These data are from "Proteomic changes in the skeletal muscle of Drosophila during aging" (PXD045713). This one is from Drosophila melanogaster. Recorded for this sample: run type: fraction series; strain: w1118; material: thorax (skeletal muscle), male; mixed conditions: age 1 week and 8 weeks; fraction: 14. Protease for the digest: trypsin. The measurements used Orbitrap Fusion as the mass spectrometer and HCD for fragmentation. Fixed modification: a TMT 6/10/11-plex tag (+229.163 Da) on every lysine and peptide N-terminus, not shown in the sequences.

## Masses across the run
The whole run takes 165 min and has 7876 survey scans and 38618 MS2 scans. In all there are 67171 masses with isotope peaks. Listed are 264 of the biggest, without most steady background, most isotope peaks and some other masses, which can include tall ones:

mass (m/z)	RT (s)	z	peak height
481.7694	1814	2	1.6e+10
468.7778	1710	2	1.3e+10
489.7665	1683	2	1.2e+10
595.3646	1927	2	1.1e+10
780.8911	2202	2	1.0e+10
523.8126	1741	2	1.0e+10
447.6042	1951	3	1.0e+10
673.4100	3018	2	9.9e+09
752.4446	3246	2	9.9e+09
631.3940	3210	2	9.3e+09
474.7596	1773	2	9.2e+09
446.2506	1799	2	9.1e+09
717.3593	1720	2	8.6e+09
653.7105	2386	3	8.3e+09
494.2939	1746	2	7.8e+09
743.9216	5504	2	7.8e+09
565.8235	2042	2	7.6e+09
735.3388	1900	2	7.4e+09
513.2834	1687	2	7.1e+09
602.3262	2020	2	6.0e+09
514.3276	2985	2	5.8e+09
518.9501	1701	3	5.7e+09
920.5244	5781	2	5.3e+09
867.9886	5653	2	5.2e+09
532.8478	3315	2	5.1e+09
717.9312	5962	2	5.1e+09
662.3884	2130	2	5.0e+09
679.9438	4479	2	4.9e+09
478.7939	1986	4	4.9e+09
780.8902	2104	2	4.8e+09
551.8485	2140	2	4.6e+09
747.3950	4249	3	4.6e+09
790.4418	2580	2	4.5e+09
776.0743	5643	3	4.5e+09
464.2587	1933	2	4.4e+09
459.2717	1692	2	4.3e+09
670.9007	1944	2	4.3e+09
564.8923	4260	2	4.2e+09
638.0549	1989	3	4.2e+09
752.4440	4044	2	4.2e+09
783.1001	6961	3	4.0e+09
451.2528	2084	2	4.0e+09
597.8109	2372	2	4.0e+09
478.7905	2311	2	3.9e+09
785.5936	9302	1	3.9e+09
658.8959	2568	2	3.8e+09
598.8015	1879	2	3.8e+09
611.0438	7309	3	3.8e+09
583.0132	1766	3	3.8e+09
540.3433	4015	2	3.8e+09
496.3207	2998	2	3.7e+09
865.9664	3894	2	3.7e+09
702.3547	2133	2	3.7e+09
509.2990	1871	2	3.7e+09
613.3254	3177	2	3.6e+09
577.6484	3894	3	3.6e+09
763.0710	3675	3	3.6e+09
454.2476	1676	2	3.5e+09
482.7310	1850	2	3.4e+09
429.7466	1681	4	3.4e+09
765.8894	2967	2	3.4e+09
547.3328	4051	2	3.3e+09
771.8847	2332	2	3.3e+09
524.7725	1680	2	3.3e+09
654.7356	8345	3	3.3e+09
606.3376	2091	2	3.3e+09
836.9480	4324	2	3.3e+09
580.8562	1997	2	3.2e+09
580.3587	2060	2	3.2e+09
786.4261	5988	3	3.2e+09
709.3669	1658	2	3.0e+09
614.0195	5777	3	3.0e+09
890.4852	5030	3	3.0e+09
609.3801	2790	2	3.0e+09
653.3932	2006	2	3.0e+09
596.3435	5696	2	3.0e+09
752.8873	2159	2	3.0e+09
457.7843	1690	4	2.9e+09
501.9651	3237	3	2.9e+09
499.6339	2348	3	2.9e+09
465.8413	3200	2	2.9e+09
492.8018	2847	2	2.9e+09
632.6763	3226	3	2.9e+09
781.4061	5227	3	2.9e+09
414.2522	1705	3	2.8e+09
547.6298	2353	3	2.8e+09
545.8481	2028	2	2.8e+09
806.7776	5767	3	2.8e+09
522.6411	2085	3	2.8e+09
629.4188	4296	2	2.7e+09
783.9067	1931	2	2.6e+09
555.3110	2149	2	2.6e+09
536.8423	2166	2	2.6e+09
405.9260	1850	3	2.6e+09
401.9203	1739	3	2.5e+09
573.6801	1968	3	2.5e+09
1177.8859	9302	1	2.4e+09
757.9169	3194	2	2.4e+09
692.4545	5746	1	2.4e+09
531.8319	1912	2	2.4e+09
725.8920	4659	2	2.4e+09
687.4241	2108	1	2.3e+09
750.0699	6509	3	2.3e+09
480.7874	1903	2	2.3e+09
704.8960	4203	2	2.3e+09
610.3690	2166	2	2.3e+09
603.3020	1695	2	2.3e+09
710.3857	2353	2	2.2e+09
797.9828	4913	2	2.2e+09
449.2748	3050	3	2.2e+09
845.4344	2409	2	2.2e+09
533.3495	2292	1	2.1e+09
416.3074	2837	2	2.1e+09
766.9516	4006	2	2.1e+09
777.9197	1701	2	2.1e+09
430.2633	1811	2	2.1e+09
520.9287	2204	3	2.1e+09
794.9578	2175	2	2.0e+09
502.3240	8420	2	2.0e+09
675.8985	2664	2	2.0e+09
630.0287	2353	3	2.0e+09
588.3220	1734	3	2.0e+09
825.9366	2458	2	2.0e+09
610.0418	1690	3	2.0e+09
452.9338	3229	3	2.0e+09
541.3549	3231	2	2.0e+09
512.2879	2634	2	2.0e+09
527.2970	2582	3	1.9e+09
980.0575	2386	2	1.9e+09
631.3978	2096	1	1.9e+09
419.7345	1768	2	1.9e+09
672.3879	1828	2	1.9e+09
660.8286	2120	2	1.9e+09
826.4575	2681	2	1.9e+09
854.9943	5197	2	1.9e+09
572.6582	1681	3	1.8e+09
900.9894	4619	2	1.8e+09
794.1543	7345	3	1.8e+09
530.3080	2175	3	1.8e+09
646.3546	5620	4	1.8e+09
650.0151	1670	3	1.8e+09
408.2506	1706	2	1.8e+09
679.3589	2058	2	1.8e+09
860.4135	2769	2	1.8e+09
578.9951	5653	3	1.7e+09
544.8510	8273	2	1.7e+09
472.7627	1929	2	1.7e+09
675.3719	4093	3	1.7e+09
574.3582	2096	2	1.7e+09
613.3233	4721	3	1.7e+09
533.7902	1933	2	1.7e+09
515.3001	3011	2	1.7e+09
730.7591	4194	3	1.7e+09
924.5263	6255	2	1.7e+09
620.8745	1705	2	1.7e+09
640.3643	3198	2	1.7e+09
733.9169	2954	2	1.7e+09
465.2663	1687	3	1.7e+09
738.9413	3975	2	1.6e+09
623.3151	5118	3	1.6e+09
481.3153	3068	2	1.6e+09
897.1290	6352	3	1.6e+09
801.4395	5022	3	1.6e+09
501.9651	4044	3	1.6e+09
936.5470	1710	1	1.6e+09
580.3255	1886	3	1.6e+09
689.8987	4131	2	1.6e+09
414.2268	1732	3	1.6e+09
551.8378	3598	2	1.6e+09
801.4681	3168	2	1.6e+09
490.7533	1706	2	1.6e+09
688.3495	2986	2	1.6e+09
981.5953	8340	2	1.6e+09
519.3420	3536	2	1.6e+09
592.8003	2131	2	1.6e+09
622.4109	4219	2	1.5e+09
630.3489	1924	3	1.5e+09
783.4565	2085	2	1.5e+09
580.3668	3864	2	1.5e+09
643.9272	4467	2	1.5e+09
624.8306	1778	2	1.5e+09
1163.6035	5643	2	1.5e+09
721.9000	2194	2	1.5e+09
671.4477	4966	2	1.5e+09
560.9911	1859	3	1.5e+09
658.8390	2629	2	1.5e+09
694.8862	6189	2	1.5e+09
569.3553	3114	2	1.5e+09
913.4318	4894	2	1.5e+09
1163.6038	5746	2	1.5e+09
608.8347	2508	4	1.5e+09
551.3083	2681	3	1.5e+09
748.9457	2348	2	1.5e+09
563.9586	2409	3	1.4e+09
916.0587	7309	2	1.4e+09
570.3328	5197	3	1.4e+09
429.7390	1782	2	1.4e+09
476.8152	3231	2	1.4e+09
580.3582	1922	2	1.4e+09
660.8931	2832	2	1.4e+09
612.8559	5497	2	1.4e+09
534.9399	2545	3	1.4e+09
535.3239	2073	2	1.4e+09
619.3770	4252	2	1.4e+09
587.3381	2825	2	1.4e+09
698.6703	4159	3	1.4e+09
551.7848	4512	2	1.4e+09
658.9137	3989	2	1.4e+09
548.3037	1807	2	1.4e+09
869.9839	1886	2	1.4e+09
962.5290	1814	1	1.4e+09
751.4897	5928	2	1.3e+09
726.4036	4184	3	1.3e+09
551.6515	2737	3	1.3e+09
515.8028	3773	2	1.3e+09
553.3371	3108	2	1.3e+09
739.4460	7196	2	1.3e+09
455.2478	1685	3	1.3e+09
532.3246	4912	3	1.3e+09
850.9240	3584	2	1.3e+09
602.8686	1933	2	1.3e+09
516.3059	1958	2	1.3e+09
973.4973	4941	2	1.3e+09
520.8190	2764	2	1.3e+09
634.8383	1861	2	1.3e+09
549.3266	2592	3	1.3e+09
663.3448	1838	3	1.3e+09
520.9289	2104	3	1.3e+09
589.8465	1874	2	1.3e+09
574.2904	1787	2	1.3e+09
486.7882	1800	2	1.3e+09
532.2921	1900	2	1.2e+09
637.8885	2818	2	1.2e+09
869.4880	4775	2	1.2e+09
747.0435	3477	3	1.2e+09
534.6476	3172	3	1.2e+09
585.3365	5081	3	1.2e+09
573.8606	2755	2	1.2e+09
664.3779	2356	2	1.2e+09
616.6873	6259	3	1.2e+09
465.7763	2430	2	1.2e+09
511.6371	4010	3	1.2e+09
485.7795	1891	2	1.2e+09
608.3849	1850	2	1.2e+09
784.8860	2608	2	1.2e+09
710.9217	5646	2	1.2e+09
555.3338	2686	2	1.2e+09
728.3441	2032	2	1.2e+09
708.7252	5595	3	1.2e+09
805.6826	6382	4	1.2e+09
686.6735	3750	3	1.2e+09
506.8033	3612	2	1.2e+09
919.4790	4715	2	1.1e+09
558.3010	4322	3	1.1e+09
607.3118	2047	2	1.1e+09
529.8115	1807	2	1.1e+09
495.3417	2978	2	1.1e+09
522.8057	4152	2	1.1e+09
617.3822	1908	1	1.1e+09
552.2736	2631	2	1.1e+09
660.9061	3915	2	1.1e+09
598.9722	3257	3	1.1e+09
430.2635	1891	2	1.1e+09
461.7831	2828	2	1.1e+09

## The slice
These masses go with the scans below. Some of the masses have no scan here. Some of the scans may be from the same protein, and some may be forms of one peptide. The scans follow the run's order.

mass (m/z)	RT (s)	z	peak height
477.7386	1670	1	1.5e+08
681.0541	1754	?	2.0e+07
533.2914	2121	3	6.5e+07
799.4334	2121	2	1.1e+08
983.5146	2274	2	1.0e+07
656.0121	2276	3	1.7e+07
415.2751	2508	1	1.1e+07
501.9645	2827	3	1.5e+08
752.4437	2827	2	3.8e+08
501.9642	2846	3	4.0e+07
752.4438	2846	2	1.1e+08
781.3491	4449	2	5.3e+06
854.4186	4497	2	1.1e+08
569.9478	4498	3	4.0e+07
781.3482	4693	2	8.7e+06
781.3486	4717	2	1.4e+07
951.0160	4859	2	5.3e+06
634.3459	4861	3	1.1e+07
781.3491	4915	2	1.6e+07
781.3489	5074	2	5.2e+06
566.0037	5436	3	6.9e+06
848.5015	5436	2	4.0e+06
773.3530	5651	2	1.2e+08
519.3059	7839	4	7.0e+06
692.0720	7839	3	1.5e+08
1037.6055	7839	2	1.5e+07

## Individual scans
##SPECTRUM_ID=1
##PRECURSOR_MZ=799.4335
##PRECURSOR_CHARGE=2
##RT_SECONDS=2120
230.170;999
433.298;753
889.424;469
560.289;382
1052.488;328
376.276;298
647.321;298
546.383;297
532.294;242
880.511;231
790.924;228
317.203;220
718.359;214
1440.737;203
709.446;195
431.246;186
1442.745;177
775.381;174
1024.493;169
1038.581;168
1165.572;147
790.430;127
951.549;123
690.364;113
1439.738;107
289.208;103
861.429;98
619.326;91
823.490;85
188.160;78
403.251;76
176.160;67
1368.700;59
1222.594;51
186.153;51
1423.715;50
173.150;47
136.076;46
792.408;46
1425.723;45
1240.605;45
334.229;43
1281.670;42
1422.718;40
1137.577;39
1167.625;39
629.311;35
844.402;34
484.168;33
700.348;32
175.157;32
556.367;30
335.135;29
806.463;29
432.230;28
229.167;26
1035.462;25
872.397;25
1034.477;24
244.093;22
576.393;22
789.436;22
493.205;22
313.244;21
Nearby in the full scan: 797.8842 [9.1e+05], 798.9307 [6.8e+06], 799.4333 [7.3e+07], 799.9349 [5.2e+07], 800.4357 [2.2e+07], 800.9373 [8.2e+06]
Plausible peptides:
#1 SNESAGNYIGK: 99%
Source protein: Eukaryotic translation initiation factor 4G1, isoform B (eIF4G1, A8DZ29)
Peak identities: y1 376.276, y2 433.298, y3 546.383, y4 709.446, y5 823.490, y6 880.511, y7 951.549, y8 1038.581, y9 1167.625, y10 1281.670, b1 317.203, b2 431.246, b3 560.289, b4 647.321, b5 718.359, b6 775.381, b7 889.424, b8 1052.488, b9 1165.572, b10 1222.594, y5-NH3 806.463, b4-H2O 629.311, b5-H2O 700.348, b7-NH3 872.397, b8-H2O 1034.477, b8-NH3 1035.462, a1 289.208, a2 403.251, a3 532.294, a4 619.326, a5 690.364, a7 861.429, a8 1024.493, a9 1137.577, precursor-H2O^2 790.430, precursor-NH3^2 790.924, int. NE 244.093, int. GNY 335.135, imm(Y) 136.076, tag ion 230.170

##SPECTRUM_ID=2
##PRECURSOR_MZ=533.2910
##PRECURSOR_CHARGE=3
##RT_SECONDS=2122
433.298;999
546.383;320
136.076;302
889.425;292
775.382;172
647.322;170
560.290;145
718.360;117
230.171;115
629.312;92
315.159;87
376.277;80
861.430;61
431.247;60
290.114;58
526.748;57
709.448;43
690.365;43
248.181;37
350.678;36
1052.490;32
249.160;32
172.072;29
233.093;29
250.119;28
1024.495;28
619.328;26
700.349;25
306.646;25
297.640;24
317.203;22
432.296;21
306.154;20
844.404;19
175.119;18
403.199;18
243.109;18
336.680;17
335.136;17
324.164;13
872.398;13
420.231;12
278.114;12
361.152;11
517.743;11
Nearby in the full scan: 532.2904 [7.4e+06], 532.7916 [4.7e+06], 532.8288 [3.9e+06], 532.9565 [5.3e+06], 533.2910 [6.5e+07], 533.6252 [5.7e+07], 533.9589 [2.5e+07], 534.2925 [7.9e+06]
The same neutral mass as scan 1, in a different charge state and at about the same time. Shared peaks include scan 1's b5, b6, b7, b8, y1, y2, y3 and y4.
Plausible peptides:
#1 SNESAGNYIGK: 99%
Source protein: Eukaryotic translation initiation factor 4G1, isoform B (eIF4G1, A8DZ29)
Peak identities: y1 376.277, y2 433.298, y3 546.383, y4 709.448, b1 317.203, b2 431.247, b3 560.290, b4 647.322, b5 718.360, b6 775.382, b7 889.425, b8 1052.490, b4-H2O 629.312, b5-H2O 700.349, b7-NH3 872.398, a4 619.328, a5 690.365, a7 861.430, a8 1024.495, int. GN 172.072, int. AGN 243.109, int. NY-CO 250.119, int. NY 278.114, int. GNY 335.136, imm(Y) 136.076, tag ion 230.171

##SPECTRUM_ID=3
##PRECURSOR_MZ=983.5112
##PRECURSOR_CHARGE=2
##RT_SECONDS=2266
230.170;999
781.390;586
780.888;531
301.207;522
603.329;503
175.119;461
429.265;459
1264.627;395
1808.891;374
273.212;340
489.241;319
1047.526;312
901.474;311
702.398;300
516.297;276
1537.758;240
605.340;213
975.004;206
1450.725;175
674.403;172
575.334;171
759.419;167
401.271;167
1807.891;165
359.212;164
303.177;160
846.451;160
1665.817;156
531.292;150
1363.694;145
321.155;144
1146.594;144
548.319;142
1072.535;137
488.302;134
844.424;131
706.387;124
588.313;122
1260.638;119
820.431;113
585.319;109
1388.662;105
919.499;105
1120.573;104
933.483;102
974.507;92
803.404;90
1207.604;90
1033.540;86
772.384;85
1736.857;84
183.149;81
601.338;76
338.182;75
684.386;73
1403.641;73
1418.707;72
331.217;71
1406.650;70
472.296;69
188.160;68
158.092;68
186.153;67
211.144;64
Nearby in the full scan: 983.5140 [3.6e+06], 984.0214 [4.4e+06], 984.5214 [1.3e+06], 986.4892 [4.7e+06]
Plausible peptides:
#1 AQSSVGSSNVNTGPLYR: 99%
Source protein: Eukaryotic translation initiation factor 4G1, isoform B (eIF4G1, A8DZ29)
Peak identities: y1 175.119, y2 338.182, y4 548.319, y5 605.340, y6 706.387, y7 820.431, y8 919.499, y9 1033.540, y10 1120.573, y11 1207.604, y12 1264.627, y13 1363.694, y14 1450.725, y15 1537.758, y16 1665.817, b1 301.207, b2 429.265, b3 516.297, b4 603.329, b5 702.398, b6 759.419, b7 846.451, b8 933.483, b9 1047.526, b10 1146.594, b11 1260.638, b13 1418.707, y1-NH3 158.092, y2-NH3 321.155, y4-NH3 531.292, y5-NH3 588.313, y7-NH3 803.404, b4-H2O 585.319, b5-H2O 684.386, a1 273.212, a2 401.271, a3 488.302, a4 575.334, a5 674.403, precursor-H2O^2 974.507, precursor-NH3^2 975.004, int. PL-CO 183.149, int. PL 211.144, tag ion 230.170

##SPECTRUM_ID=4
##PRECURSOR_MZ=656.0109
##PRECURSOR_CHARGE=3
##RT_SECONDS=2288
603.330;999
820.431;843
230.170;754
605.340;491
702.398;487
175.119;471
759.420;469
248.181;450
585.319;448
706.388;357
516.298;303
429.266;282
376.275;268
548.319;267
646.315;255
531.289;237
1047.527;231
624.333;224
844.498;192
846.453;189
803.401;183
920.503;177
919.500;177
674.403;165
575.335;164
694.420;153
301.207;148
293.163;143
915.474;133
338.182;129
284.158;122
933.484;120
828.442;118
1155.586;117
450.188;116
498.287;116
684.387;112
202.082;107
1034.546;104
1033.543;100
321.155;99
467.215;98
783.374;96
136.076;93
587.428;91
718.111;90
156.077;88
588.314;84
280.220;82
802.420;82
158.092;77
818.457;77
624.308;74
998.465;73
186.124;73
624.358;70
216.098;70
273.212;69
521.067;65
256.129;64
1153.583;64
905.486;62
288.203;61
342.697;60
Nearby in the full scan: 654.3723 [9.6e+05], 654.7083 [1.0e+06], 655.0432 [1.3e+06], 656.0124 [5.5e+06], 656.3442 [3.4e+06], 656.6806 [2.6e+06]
Same neutral mass as scan 3, in a different charge state and at about the same time. Recurring here: scan 3's y1, y2, y4, y5, y6, y7, y8 and y9.
Plausible peptides:
#1 AQSSVGSSNVNTGPLYR: 99%
Source protein: Eukaryotic translation initiation factor 4G1, isoform B (eIF4G1, A8DZ29)
Peak identities: y1 175.119, y2 338.182, y4 548.319, y5 605.340, y6 706.388, y7 820.431, y8 919.500, y9 1033.543, b1 301.207, b2 429.266, b3 516.298, b4 603.330, b5 702.398, b6 759.420, b7 846.453, b8 933.484, b9 1047.527, y1-NH3 158.092, y2-NH3 321.155, y4-NH3 531.289, y5-NH3 588.314, y7-H2O 802.420, y7-NH3 803.401, y12-NH3^2 624.308, b3-H2O 498.287, b4-H2O 585.319, b5-H2O 684.387, b7-H2O 828.442, b8-H2O 915.474, a1 273.212, a4 575.335, a5 674.403, a7 818.457, a8 905.486, int. SN 202.082, int. QS 216.098, int. TGP 256.129, imm(Y) 136.076, tag ion 230.170, y8 13C 920.503, y9 13C 1034.546

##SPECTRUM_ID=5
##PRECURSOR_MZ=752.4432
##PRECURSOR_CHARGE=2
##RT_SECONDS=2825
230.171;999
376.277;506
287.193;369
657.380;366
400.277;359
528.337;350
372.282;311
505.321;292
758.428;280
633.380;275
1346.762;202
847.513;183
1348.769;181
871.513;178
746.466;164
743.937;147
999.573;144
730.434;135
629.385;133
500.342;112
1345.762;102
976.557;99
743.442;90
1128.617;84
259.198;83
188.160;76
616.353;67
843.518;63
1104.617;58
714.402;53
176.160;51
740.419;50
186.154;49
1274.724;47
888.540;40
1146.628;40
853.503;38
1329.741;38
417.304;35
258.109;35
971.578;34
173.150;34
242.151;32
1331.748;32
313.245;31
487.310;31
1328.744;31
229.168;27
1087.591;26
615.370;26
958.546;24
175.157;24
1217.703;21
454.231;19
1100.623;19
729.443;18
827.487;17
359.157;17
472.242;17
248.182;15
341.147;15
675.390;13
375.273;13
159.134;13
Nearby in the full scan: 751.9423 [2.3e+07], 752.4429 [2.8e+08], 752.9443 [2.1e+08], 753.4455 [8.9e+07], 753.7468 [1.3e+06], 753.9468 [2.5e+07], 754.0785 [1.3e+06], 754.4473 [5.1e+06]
Plausible peptides:
#1 GLQETLQEK: 99%
Source protein: Endophilin-A (EndoA, Q8T390)
Peak identities: y1 376.277, y2 505.321, y3 633.380, y4 746.466, y5 847.513, y6 976.557, y7 1104.617, y8 1217.703, b1 287.193, b2 400.277, b3 528.337, b4 657.380, b5 758.428, b6 871.513, b7 999.573, b8 1128.617, y2-H2O 487.310, y3-H2O 615.370, y3-NH3 616.353, y4-NH3 729.443, y6-H2O 958.546, y7-NH3 1087.591, b5-H2O 740.419, b6-H2O 853.503, a1 259.198, a2 372.282, a3 500.342, a4 629.385, a5 730.434, a6 843.518, a7 971.578, a8 1100.623, precursor-H2O^2 743.442, precursor-NH3^2 743.937, int. LQ 242.151, int. QE 258.109, int. QET-H2O 341.147, int. QET 359.157, int. LQET 472.242, tag ion 230.171

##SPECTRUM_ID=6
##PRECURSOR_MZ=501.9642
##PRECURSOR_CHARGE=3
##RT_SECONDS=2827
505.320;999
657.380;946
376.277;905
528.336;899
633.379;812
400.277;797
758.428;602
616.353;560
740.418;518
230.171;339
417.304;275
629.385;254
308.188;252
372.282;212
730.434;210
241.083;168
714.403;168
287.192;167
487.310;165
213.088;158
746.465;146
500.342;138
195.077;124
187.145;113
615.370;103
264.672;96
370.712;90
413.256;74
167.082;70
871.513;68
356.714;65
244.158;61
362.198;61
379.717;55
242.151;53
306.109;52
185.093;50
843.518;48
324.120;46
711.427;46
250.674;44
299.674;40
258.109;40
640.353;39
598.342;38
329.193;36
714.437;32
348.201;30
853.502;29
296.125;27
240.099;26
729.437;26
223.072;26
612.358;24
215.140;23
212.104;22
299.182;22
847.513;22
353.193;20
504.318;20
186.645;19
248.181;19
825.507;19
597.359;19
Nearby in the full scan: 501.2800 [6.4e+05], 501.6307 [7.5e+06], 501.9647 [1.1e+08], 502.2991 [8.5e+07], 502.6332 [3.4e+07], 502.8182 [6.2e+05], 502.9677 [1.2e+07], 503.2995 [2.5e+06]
The same neutral mass as scan 5, at another charge and at about the same time. Recurring here: that scan's b4, b5, b6, y1, y2, y3, y4 and y5.
Plausible peptides:
#1 GLQETLQEK: 99%
Source protein: Endophilin-A (EndoA, Q8T390)
Peak identities: y1 376.277, y2 505.320, y3 633.379, y4 746.465, y5 847.513, b1 287.192, b2 400.277, b3 528.336, b4 657.380, b5 758.428, b6 871.513, y2-H2O 487.310, y2-H2O^2 244.158, y3-H2O 615.370, y3-NH3 616.353, y3-H2O^2 308.188, y4-NH3 729.437, b4-NH3 640.353, b5-H2O 740.418, b6-H2O 853.502, a2 372.282, a3 500.342, a4 629.385, a5 730.434, a6 843.518, int. TL-CO 187.145, int. TL 215.140, int. QE-H2O 240.099, int. LQ 242.151, int. QE 258.109, tag ion 230.171

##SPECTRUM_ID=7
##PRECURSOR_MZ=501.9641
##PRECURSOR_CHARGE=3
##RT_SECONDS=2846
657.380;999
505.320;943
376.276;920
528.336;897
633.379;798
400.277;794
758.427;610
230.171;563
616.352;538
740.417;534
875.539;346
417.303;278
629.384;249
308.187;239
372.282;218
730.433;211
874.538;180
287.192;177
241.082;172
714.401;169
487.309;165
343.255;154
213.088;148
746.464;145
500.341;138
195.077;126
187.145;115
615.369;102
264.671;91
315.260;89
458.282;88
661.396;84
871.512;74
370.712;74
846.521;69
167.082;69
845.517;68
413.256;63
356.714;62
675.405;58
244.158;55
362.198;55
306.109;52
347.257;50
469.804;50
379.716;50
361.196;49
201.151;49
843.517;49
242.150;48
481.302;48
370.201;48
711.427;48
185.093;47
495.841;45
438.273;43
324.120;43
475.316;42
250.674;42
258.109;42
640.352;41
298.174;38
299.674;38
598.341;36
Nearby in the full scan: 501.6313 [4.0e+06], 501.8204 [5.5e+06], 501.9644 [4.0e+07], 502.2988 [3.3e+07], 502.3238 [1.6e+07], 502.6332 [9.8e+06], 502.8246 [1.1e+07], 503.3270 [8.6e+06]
The same precursor as scan 6 and at about the same time. Recurring here: that scan's b3, b4, b5, b6, y1, y2, y3 and y4.
Plausible peptides:
#1 GLQETLQEK: 99%
Source protein: Endophilin-A (EndoA, Q8T390)
Peak identities: y1 376.276, y2 505.320, y3 633.379, y4 746.464, b1 287.192, b2 400.277, b3 528.336, b4 657.380, b5 758.427, b6 871.512, y2-H2O 487.309, y2-H2O^2 244.158, y3-H2O 615.369, y3-NH3 616.352, y3-H2O^2 308.187, b4-NH3 640.352, b5-H2O 740.417, a2 372.282, a3 500.341, a4 629.384, a5 730.433, a6 843.517, int. LQ 242.150, int. QE 258.109, tag ion 230.171

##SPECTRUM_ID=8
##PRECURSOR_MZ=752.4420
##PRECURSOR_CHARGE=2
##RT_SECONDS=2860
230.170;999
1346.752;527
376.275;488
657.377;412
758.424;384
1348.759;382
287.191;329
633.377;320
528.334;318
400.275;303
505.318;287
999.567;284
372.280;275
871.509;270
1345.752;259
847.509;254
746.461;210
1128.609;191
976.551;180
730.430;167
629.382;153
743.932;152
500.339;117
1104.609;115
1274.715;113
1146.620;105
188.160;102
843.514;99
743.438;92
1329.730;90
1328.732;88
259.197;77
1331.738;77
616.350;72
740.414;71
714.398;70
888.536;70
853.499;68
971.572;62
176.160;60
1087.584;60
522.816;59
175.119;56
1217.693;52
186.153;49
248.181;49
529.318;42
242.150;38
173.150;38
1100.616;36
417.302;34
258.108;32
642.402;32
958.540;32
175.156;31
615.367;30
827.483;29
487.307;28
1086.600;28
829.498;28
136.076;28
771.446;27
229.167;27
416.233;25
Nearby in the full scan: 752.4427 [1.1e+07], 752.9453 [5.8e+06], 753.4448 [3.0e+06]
Same neutral mass as scan 7, in a different charge state and at about the same time. The peaks in common include scan 7's b3, b4, b5, b6, y1, y2, y3 and y4.
Plausible peptides:
#1 GLQETLQEK: 99%
Source protein: Endophilin-A (EndoA, Q8T390)
Peak identities: y1 376.275, y2 505.318, y3 633.377, y4 746.461, y5 847.509, y6 976.551, y7 1104.609, y8 1217.693, b1 287.191, b2 400.275, b3 528.334, b4 657.377, b5 758.424, b6 871.509, b7 999.567, b8 1128.609, y2-H2O 487.307, y3-H2O 615.367, y3-NH3 616.350, y5-H2O 829.498, y6-H2O 958.540, y7-H2O 1086.600, y7-NH3 1087.584, b5-H2O 740.414, b6-H2O 853.499, a1 259.197, a2 372.280, a3 500.339, a4 629.382, a5 730.430, a6 843.514, a7 971.572, a8 1100.616, precursor-H2O^2 743.438, precursor-NH3^2 743.932, int. LQ 242.150, int. QE 258.108, tag ion 230.170

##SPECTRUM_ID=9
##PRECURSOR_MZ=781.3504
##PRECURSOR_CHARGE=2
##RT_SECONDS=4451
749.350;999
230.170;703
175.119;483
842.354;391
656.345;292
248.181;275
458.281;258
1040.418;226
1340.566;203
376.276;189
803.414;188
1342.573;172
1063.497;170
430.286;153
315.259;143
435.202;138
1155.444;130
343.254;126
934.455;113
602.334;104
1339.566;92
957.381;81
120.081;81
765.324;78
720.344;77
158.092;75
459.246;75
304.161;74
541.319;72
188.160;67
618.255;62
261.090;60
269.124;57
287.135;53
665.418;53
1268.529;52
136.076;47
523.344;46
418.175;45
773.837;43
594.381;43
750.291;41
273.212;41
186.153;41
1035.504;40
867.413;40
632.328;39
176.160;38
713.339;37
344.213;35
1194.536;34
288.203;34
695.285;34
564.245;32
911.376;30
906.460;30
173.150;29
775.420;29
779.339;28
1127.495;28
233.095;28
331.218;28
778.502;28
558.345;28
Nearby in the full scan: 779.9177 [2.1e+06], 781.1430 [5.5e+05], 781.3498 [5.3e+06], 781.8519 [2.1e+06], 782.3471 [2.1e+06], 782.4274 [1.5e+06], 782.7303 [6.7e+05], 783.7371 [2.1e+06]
Plausible peptides:
#1 LDM[+15.9949]DFMEMER: 99%
Source protein: Endophilin-A (EndoA, Q8T390)
Peak identities: y1 175.119, y2 304.161, y3 435.202, y4 564.245, y5 695.285, y6 842.354, y7 957.381, b1 343.254, b2 458.281, b4 720.344, b5 867.413, b7 1127.495, y1-NH3 158.092, y2-NH3 287.135, y3-NH3 418.175, y8-CH4SO 1040.418, y9-CH4SO 1155.444, b3-CH4SO 541.319, b4-CH4SO 656.345, b5-CH4SO 803.414, b6-CH4SO 934.455, b7-CH4SO 1063.497, b8-CH4SO 1194.536, a1 315.259, a2 430.286, precursor-CH4SO^2 749.350, imm(F) 120.081, tag ion 230.170

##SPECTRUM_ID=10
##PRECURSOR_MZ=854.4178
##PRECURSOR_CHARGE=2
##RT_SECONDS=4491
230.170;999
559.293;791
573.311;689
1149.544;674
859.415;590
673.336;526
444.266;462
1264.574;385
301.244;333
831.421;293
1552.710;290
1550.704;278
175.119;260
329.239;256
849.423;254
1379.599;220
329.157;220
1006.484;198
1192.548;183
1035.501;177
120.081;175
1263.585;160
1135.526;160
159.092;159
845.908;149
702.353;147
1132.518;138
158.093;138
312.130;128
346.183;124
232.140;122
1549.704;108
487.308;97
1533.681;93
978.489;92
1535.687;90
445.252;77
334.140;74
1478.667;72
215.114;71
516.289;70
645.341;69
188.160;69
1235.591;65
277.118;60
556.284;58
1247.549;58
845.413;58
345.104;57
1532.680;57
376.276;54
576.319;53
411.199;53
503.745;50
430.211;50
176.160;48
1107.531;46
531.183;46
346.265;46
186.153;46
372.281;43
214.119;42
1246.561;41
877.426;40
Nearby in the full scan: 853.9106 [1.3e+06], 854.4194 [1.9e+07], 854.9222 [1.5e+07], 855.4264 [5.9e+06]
Plausible peptides:
#1 VDDNWFEGAVNGR: 99%
Source protein: Endophilin-A (EndoA, Q8T390)
Peak identities: y1 175.119, y2 232.140, y3 346.183, y4 445.252, y5 516.289, y6 573.311, y7 702.353, y8 849.423, y9 1035.501, y10 1149.544, y11 1264.574, y12 1379.599, b1 329.239, b2 444.266, b3 559.293, b4 673.336, b5 859.415, b6 1006.484, b7 1135.526, b8 1192.548, b9 1263.585, y1-NH3 158.093, y2-NH3 215.114, y3-NH3 329.157, y6-NH3 556.284, y10-NH3 1132.518, y11-NH3 1247.549, b9-NH3 1246.561, a1 301.244, a4 645.341, a5 831.421, a6 978.489, a7 1107.531, a9 1235.591, precursor-H2O^2 845.413, precursor-NH3^2 845.908, int. VN 214.119, int. FE 277.118, int. FEG 334.140, int. DDN 345.104, int. DDNW 531.183, imm(F) 120.081, imm(W) 159.092, tag ion 230.170

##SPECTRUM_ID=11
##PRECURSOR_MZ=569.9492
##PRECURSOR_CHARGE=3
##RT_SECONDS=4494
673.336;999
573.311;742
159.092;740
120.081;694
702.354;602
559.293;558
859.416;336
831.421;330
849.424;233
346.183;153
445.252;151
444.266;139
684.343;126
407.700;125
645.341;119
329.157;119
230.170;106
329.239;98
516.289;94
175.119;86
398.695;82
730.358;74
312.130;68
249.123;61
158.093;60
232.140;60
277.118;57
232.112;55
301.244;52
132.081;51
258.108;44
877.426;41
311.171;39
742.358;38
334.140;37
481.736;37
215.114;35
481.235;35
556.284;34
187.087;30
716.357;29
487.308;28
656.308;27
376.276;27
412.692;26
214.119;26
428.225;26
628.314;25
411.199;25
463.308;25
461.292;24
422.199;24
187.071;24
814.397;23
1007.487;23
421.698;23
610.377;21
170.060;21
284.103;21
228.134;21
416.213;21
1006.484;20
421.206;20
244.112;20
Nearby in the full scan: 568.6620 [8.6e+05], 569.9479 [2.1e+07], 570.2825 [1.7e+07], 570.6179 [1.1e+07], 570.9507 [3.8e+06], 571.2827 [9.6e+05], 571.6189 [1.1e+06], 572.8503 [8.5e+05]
Same neutral mass as scan 10, at another charge and at about the same time. Recurring here: scan 10's y1, y2, y3, y4, y5, y6, y7 and y8.
Plausible peptides:
#1 VDDNWFEGAVNGR: 99%
Source protein: Endophilin-A (EndoA, Q8T390)
Peak identities: y1 175.119, y2 232.140, y3 346.183, y4 445.252, y5 516.289, y6 573.311, y7 702.354, y8 849.424, y11^3 422.199, b1 329.239, b2 444.266, b3 559.293, b4 673.336, b5 859.416, b6 1006.484, y1-NH3 158.093, y2-NH3 215.114, y3-NH3 329.157, y4-NH3 428.225, y6-NH3 556.284, y7-H2O 684.343, y8-H2O^2 416.213, b4-NH3 656.308, a1 301.244, a4 645.341, a5 831.421, int. EG 187.071, int. VN 214.119, int. GAV 228.134, int. FE-CO 249.123, int. EGA 258.108, int. FE 277.118, int. FEG 334.140, imm(F) 120.081, imm(W) 159.092, tag ion 230.170, b6 13C 1007.487

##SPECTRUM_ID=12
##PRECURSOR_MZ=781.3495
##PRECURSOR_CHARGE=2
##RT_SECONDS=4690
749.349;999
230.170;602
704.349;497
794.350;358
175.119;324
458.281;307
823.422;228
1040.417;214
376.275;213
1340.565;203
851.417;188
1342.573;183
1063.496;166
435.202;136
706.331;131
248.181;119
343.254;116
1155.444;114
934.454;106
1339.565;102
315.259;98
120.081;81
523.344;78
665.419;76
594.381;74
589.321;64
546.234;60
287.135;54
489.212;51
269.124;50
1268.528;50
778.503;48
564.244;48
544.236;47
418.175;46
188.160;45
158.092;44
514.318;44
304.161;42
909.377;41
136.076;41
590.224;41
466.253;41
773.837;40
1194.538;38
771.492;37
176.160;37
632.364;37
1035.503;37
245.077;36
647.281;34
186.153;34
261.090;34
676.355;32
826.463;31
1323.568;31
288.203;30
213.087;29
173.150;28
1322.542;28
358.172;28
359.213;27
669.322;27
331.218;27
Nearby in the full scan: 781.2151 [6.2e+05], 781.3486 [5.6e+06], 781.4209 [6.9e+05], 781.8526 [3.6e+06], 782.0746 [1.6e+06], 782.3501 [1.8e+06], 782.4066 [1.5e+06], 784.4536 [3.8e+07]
Same precursor as scan 9, but 4 min later. A modification may sit on another residue here, which would move the fragments between the two sites. The peaks in common include that scan's b1, b2, y1, y2, y3 and y4.
Plausible peptides:
#1 LDMDFM[+15.9949]EMER: 99%
Source protein: Endophilin-A (EndoA, Q8T390)
Peak identities: y1 175.119, y2 304.161, y3 435.202, y4 564.244, b1 343.254, b2 458.281, b3 589.321, b4 704.349, b5 851.417, y1-NH3 158.092, y2-NH3 287.135, y3-NH3 418.175, y4-H2O 546.234, y5-CH4SO 647.281, y6-CH4SO 794.350, y7-CH4SO 909.377, y8-CH4SO 1040.417, y9-CH4SO 1155.444, b6-CH4SO 934.454, b7-CH4SO 1063.496, b8-CH4SO 1194.538, a1 315.259, a4 676.355, a5 823.422, precursor-CH4SO^2 749.349, imm(F) 120.081, tag ion 230.170

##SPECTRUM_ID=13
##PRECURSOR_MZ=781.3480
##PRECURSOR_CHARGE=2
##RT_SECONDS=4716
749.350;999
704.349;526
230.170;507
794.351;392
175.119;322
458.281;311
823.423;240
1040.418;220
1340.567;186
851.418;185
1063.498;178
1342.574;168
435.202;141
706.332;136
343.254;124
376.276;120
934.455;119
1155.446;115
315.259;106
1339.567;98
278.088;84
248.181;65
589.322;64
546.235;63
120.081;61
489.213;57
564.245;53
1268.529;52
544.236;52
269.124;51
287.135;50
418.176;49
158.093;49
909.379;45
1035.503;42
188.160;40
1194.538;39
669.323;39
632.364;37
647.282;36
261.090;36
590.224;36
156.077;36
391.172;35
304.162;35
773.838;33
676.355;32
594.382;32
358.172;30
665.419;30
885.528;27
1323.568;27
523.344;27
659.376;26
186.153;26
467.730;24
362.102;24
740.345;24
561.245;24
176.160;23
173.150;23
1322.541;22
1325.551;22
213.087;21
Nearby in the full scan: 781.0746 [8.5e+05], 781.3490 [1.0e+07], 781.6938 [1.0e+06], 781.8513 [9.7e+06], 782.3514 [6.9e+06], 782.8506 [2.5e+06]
Same precursor as scan 12 and at about the same time. Recurring here: that scan's b2, b3, b4, b5, y1, y2, y3 and y4.
Plausible peptides:
#1 LDMDFM[+15.9949]EMER: 99%
Source protein: Endophilin-A (EndoA, Q8T390)
Peak identities: y1 175.119, y2 304.162, y3 435.202, y4 564.245, b1 343.254, b2 458.281, b3 589.322, b4 704.349, b5 851.418, y1-NH3 158.093, y2-NH3 287.135, y3-NH3 418.176, y4-H2O 546.235, y5-CH4SO 647.282, y6-CH4SO 794.351, y7-CH4SO 909.379, y8-CH4SO 1040.418, y9-CH4SO 1155.446, b6-CH4SO 934.455, b7-CH4SO 1063.498, b8-CH4SO 1194.538, a1 315.259, a4 676.355, a5 823.423, precursor-CH4SO^2 749.350, int. DMD 362.102, imm(F) 120.081, tag ion 230.170

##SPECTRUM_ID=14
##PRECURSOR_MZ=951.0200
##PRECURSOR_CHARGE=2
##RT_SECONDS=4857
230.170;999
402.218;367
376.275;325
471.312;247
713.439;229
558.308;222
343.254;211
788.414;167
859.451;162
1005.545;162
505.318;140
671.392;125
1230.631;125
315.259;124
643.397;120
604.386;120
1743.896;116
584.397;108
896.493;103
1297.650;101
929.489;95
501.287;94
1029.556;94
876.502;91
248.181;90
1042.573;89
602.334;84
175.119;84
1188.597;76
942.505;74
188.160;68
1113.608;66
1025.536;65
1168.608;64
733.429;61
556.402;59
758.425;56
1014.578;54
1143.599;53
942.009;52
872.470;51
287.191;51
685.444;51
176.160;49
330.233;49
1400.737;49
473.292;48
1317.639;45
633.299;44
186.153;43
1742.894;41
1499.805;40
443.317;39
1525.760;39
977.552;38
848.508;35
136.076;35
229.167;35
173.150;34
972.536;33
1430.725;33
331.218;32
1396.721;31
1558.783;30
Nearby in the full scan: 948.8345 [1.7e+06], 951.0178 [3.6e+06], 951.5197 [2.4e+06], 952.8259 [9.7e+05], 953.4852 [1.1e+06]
Plausible peptides:
#1 LQLEYEYEVEK: 99%
Source protein: Protein MAK16 homolog (Rbm13, Q9W3B2)
Peak identities: y1 376.275, y2 505.318, y3 604.386, y4 733.429, y5 896.493, y6 1025.536, y7 1188.597, y8 1317.639, y9 1430.725, y10 1558.783, b1 343.254, b2 471.312, b3 584.397, b4 713.439, b5 876.502, b6 1005.545, b7 1168.608, b8 1297.650, b9 1396.721, b10 1525.760, a1 315.259, a2 443.317, a3 556.402, a4 685.444, a5 848.508, a6 977.552, precursor-H2O^2 942.009, precursor-NH3^2 942.505, imm(Y) 136.076, tag ion 230.170

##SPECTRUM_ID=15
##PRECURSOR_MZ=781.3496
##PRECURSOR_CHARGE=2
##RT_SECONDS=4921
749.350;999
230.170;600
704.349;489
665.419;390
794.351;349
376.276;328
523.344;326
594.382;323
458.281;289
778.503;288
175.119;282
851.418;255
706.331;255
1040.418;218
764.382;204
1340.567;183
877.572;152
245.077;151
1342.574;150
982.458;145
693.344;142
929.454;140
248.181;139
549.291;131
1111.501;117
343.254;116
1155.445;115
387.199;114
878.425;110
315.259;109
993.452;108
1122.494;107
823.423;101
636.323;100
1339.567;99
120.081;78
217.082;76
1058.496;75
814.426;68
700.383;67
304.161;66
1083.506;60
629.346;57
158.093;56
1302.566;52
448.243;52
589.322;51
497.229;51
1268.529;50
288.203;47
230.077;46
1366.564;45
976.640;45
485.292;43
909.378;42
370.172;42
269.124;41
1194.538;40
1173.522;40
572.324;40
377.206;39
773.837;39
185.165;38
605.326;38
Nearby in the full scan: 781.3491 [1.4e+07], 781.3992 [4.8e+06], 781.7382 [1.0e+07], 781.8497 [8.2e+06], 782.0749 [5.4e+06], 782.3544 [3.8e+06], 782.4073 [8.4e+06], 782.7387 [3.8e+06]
Same precursor as scan 12, but 4 min later. A modification may sit on another residue here, which would move the fragments between the two sites. Shared peaks include that scan's b1, b2, b3, b4, b5, y1 and y2.
Plausible peptides:
#1 LDMDFMEM[+15.9949]ER: 98%
Source protein: Endophilin-A (EndoA, Q8T390)
Peak identities: y1 175.119, y2 304.161, b1 343.254, b2 458.281, b3 589.322, b4 704.349, b5 851.418, b6 982.458, b7 1111.501, y1-NH3 158.093, y3-CH4SO 387.199, y6-CH4SO 794.351, y7-CH4SO 909.378, y8-CH4SO 1040.418, y9-CH4SO 1155.445, b8-CH4SO 1194.538, a1 315.259, a5 823.423, a7 1083.506, precursor-CH4SO^2 749.350, imm(F) 120.081, tag ion 230.170
Looks chimeric with: M[+15.9949]ATSGANDEDEVVIAAFK (3+), giving y1 376.276, b2 448.243, y2 523.344, b3 549.291, y3 594.382, b4 636.323, y4 665.419, b5 693.344, b6 764.382, y5 778.503, y6 877.572, b7 878.425, y7 976.640, b8 993.452, b9 1122.494, b11 1366.564

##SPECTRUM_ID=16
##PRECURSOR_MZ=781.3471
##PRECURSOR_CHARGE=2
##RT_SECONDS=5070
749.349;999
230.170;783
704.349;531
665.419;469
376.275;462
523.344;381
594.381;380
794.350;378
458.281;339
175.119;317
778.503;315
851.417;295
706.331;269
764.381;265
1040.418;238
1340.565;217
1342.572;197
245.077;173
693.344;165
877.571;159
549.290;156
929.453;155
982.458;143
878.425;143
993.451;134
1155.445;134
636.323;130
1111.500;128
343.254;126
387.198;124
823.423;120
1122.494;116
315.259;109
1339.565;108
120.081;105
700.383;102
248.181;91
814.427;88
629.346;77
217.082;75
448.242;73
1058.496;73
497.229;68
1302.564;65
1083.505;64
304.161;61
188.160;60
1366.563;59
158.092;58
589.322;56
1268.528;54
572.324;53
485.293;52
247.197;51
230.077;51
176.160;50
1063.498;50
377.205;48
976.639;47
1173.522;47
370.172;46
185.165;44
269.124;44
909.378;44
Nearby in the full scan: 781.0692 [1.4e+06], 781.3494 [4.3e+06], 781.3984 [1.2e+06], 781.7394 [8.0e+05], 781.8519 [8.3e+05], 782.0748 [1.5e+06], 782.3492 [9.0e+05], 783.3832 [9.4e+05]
The same precursor as scan 13, but 6 min later. A modification may sit on another residue here, which would move the fragments between the two sites. The peaks in common include scan 13's b1, b2, b3, b4, b5, y1 and y2.
Plausible peptides:
#1 LDMDFMEM[+15.9949]ER: 98%
Source protein: Endophilin-A (EndoA, Q8T390)
Peak identities: y1 175.119, y2 304.161, b1 343.254, b2 458.281, b3 589.322, b4 704.349, b5 851.417, b6 982.458, b7 1111.500, y1-NH3 158.092, y3-CH4SO 387.198, y6-CH4SO 794.350, y7-CH4SO 909.378, y8-CH4SO 1040.418, y9-CH4SO 1155.445, a1 315.259, a5 823.423, a7 1083.505, precursor-CH4SO^2 749.349, imm(F) 120.081, tag ion 230.170
Looks chimeric with: M[+15.9949]ATSGANDEDEVVIAAFK (3+), giving y1 376.275, b2 448.242, y2 523.344, b3 549.290, y3 594.381, b4 636.323, y4 665.419, b5 693.344, b6 764.381, y5 778.503, y6 877.571, b7 878.425, y7 976.639, b8 993.451, b9 1122.494, b11 1366.563

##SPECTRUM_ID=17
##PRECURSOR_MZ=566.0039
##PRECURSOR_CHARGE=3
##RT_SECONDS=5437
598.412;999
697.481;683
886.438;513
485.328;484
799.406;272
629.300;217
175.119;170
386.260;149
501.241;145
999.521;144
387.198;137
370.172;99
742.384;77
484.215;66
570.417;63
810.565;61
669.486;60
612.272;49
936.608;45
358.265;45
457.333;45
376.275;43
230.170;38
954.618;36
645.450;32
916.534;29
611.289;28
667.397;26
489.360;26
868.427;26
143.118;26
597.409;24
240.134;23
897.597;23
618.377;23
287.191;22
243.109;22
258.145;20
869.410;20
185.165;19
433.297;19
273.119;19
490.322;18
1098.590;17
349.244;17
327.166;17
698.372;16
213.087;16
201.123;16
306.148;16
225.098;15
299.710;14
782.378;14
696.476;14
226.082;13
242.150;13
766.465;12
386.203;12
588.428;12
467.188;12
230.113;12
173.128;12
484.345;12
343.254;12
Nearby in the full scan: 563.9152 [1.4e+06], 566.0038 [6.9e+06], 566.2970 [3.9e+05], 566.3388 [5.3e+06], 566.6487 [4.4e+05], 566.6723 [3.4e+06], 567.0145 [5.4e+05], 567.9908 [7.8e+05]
Plausible peptides:
#1 GVVLVISGIQNPDR: 99%
Source protein: DNA repair protein XRCC1 (XRCC1, Q9UB07)
Peak identities: y1 175.119, y3 387.198, y4 501.241, y5 629.300, y6 742.384, y7 799.406, y8 886.438, y9 999.521, y10 1098.590, b1 287.191, b2 386.260, b3 485.328, b4 598.412, b5 697.481, b6 810.565, b7 897.597, b8 954.618, y2-NH3 273.119, y3-NH3 370.172, y4-NH3 484.215, y5-H2O 611.289, y5-NH3 612.272, y5-H2O^2 306.148, y7-NH3 782.378, y8-H2O 868.427, y8-NH3 869.410, b8-H2O 936.608, a2 358.265, a3 457.333, a4 570.417, a5 669.486, int. IS-CO 173.128, int. IS 201.123, int. PD 213.087, int. ISG-H2O 240.134, int. IQ 242.150, int. QN 243.109, int. ISG 258.145, int. SGIQ 386.203, tag ion 230.170

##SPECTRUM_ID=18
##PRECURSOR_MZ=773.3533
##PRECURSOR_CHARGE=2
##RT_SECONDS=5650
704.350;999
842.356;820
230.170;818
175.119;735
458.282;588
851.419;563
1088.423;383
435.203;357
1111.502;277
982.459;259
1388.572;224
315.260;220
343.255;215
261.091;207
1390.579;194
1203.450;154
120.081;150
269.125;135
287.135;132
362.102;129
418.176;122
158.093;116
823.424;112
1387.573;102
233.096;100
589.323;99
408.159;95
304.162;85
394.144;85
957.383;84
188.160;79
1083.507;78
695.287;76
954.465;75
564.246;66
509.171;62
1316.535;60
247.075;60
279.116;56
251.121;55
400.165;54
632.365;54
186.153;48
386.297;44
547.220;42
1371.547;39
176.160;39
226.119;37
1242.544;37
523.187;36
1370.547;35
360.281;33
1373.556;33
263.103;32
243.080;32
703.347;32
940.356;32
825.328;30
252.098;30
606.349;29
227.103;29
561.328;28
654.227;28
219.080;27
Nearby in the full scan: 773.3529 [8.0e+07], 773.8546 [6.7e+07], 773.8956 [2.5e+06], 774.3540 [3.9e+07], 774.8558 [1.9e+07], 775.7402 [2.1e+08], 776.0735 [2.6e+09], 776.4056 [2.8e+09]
Against scan 16, the neutral mass is about 15.99 Da lighter. The peaks in common include scan 16's b2, b3, b4, b5, b6, b7, y1 and y2.
Plausible peptides:
#1 LDMDFMEMER: 99%
Source protein: Endophilin-A (EndoA, Q8T390)
Peak identities: y1 175.119, y2 304.162, y3 435.203, y4 564.246, y5 695.287, y6 842.356, y7 957.383, y8 1088.423, y9 1203.450, b1 343.255, b2 458.282, b3 589.323, b4 704.350, b5 851.419, b6 982.459, b7 1111.502, b8 1242.544, y1-NH3 158.093, y2-NH3 287.135, y3-NH3 418.176, y4-NH3 547.220, y6-NH3 825.328, y7-NH3 940.356, a1 315.260, a3 561.328, a5 823.424, a6 954.465, a7 1083.507, int. DM-CO 219.080, int. ME-CO 233.096, int. ME-H2O 243.080, int. DM 247.075, int. FM-CO 251.121, int. ME 261.091, int. DF 263.103, int. FM 279.116, int. DMD 362.102, int. MDF 394.144, int. FME 408.159, int. DMDF 509.171, int. DFME 523.187, imm(F) 120.081, tag ion 230.170

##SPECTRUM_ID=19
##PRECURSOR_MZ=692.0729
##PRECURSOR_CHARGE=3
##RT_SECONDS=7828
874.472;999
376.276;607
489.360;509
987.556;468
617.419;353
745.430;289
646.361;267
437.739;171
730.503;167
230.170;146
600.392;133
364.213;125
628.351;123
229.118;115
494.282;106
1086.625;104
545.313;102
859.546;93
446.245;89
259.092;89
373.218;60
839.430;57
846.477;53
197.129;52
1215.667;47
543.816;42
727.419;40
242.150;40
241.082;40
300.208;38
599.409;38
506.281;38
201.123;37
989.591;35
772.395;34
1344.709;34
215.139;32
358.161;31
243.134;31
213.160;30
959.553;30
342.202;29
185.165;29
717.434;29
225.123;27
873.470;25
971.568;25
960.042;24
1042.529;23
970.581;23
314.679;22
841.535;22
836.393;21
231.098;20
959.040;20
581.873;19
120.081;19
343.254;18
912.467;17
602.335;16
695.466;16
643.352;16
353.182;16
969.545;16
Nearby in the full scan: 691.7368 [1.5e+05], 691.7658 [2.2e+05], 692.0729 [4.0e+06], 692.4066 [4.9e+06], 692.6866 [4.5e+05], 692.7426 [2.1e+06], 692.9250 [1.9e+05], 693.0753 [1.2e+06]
Plausible peptides:
#1 TDVTVELVEELQLK: 99%
Source protein: Endophilin-A (EndoA, Q8T390)
Peak identities: y1 376.276, y2 489.360, y3 617.419, y4 730.503, y5 859.546, b2 446.245, b3 545.313, b4 646.361, b5 745.430, b6 874.472, b7 987.556, b8 1086.625, b9 1215.667, b10 1344.709, y3-H2O 599.409, y3-NH3 600.392, y5-H2O 841.535, y6-H2O 970.581, y6-NH3 971.568, b4-H2O 628.351, b5-H2O 727.419, b7-H2O 969.545, a5 717.434, a6 846.477, int. LV-CO 185.165, int. VT 201.123, int. LV 213.160, int. EL-CO 215.139, int. EL-H2O 225.123, int. VE 229.118, int. EE-CO 231.098, int. EE-H2O 241.082, int. LQ 242.150, int. EL 243.134, int. EE 259.092, int. VEL 342.202, int. VEE 358.161, tag ion 230.170

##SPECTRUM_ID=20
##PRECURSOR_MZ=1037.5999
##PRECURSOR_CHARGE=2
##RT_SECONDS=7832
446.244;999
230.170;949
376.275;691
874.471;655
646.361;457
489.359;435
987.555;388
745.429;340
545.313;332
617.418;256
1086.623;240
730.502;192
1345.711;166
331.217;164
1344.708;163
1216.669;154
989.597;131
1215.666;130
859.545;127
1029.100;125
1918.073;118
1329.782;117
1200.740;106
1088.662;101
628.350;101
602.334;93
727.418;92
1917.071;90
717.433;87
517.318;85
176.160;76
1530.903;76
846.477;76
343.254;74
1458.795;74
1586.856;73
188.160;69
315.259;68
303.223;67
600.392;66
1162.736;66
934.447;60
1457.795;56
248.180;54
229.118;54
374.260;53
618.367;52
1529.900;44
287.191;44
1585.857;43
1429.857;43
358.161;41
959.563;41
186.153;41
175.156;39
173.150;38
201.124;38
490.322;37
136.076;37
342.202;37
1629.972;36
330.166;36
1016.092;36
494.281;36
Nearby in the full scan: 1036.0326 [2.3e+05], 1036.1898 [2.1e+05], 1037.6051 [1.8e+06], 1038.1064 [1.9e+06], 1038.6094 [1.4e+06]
Same neutral mass as scan 19, at another charge and at about the same time. The peaks in common include scan 19's b8, b9, b10, y1, y2, y3, y4 and y5.
Plausible peptides:
#1 TDVTVELVEELQLK: 90%
Source protein: Endophilin-A (EndoA, Q8T390)
Peak identities: y1 376.275, y2 489.359, y3 617.418, y4 730.502, y5 859.545, y8 1200.740, y9 1329.782, y11 1529.900, b1 331.217, b2 446.244, b3 545.313, b4 646.361, b5 745.429, b6 874.471, b7 987.555, b8 1086.623, b9 1215.666, b10 1344.708, b11 1457.795, b12 1585.857, y3-NH3 600.392, b4-H2O 628.350, b5-H2O 727.418, a1 303.223, a3 517.318, a4 618.367, a5 717.433, a6 846.477, a7 959.563, precursor-NH3^2 1029.100, int. VT 201.124, int. VE 229.118, int. TVE 330.166, int. VEL 342.202, int. VEE 358.161, tag ion 230.170, b9 13C 1216.669, b10 13C 1345.711, b11 13C 1458.795, y11 13C 1530.903, b12 13C 1586.856

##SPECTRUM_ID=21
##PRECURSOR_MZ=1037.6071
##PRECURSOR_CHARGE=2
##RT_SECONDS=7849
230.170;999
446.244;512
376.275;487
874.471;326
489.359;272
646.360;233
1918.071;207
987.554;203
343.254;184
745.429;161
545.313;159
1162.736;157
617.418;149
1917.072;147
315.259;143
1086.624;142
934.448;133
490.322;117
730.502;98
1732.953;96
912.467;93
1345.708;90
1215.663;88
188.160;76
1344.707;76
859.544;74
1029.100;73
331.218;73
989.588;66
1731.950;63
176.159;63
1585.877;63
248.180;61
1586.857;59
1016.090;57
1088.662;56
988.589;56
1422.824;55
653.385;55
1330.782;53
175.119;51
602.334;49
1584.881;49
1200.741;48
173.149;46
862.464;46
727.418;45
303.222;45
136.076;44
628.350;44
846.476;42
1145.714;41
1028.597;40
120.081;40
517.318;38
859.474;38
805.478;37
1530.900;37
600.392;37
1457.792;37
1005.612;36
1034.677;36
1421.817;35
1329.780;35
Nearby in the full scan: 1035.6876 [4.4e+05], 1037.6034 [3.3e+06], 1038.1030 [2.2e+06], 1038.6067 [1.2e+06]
The same neutral mass as scan 19, in a different charge state and at about the same time. Shared peaks include scan 19's b8, b9, b10, y1, y2, y3, y4 and y5.
Plausible peptides:
#1 TDVTVELVEELQLK: 99%
Source protein: Endophilin-A (EndoA, Q8T390)
Peak identities: y1 376.275, y2 489.359, y3 617.418, y4 730.502, y5 859.544, y6 988.589, y8 1200.741, y9 1329.780, b1 331.218, b2 446.244, b3 545.313, b4 646.360, b5 745.429, b6 874.471, b7 987.554, b8 1086.624, b9 1215.663, b10 1344.707, b11 1457.792, y3-NH3 600.392, b4-H2O 628.350, b5-H2O 727.418, a1 303.222, a3 517.318, a6 846.476, precursor-H2O^2 1028.597, precursor-NH3^2 1029.100, tag ion 230.170, y6 13C 989.588, y9 13C 1330.782, b10 13C 1345.708

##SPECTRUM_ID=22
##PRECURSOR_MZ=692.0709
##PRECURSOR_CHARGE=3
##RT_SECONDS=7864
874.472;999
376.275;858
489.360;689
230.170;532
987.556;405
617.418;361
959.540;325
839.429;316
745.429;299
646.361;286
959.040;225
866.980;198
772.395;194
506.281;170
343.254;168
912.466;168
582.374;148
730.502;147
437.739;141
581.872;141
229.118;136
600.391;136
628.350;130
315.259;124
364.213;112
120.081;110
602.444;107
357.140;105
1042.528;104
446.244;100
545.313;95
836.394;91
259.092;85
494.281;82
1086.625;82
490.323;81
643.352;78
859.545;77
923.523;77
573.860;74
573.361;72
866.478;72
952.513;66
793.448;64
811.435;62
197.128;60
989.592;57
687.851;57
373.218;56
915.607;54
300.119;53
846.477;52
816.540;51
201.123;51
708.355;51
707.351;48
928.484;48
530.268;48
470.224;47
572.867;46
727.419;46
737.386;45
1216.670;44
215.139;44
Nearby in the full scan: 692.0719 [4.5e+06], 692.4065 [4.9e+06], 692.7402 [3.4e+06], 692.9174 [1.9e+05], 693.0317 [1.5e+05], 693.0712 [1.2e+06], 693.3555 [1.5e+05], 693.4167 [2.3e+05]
Same neutral mass as scan 20, in a different charge state. Recurring here: scan 20's b6, b7, b8, y1, y2, y3, y4 and y5.
Plausible peptides:
#1 TDVTVELVEELQLK: 99%
Source protein: Endophilin-A (EndoA, Q8T390)
Peak identities: y1 376.275, y2 489.360, y3 617.418, y4 730.502, y5 859.545, b2 446.244, b3 545.313, b4 646.361, b5 745.429, b6 874.472, b7 987.556, b8 1086.625, y3-NH3 600.391, b4-H2O 628.350, b5-H2O 727.419, a6 846.477, int. VT 201.123, int. VE 229.118, int. EE 259.092, tag ion 230.170

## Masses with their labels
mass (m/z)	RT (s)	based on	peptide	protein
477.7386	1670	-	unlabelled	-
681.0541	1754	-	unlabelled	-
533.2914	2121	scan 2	SNESAGNYIGK	eIF4G1
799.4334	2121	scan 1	SNESAGNYIGK	eIF4G1
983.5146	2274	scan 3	AQSSVGSSNVNTGPLYR	eIF4G1
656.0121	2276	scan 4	AQSSVGSSNVNTGPLYR	eIF4G1
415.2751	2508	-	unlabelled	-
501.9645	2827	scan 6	GLQETLQEK	EndoA
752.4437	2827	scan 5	GLQETLQEK	EndoA
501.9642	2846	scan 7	GLQETLQEK	EndoA
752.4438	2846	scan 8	GLQETLQEK	EndoA
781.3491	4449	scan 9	LDM[+15.9949]DFMEMER	EndoA
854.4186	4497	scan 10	VDDNWFEGAVNGR	EndoA
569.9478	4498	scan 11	VDDNWFEGAVNGR	EndoA
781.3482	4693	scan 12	LDMDFM[+15.9949]EMER	EndoA
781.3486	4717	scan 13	LDMDFM[+15.9949]EMER	EndoA
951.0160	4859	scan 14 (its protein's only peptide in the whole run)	LQLEYEYEVEK	Rbm13 (rests on one peptide)
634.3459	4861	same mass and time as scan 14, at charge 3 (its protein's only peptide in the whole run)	LQLEYEYEVEK	Rbm13 (rests on one peptide)
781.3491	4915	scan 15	LDMDFMEM[+15.9949]ER	EndoA
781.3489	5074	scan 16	LDMDFMEM[+15.9949]ER	EndoA
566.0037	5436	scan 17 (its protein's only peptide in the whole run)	GVVLVISGIQNPDR	XRCC1 (rests on one peptide)
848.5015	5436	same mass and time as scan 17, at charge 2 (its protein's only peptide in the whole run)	GVVLVISGIQNPDR	XRCC1 (rests on one peptide)
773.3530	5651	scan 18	LDMDFMEMER	EndoA
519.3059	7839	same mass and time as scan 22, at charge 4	TDVTVELVEELQLK	EndoA
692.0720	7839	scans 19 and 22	TDVTVELVEELQLK	EndoA
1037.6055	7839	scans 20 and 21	TDVTVELVEELQLK	EndoA

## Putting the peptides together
- Scans 1, 2, 3 and 4: 2 peptides of Eukaryotic translation initiation factor 4G1, isoform B (eIF4G1, A8DZ29). These scans cover residues 930-940 and 1512-1528 of its 1919 residues.
- Scans 5, 6, 7, 8, 9, 10, 11, 12, 13, 15, 16, 18, 19, 20, 21 and 22: 4 peptides of Endophilin-A (EndoA, Q8T390). These scans cover residues 29-38, 40-53, 234-242 and 338-350 of its 369 residues.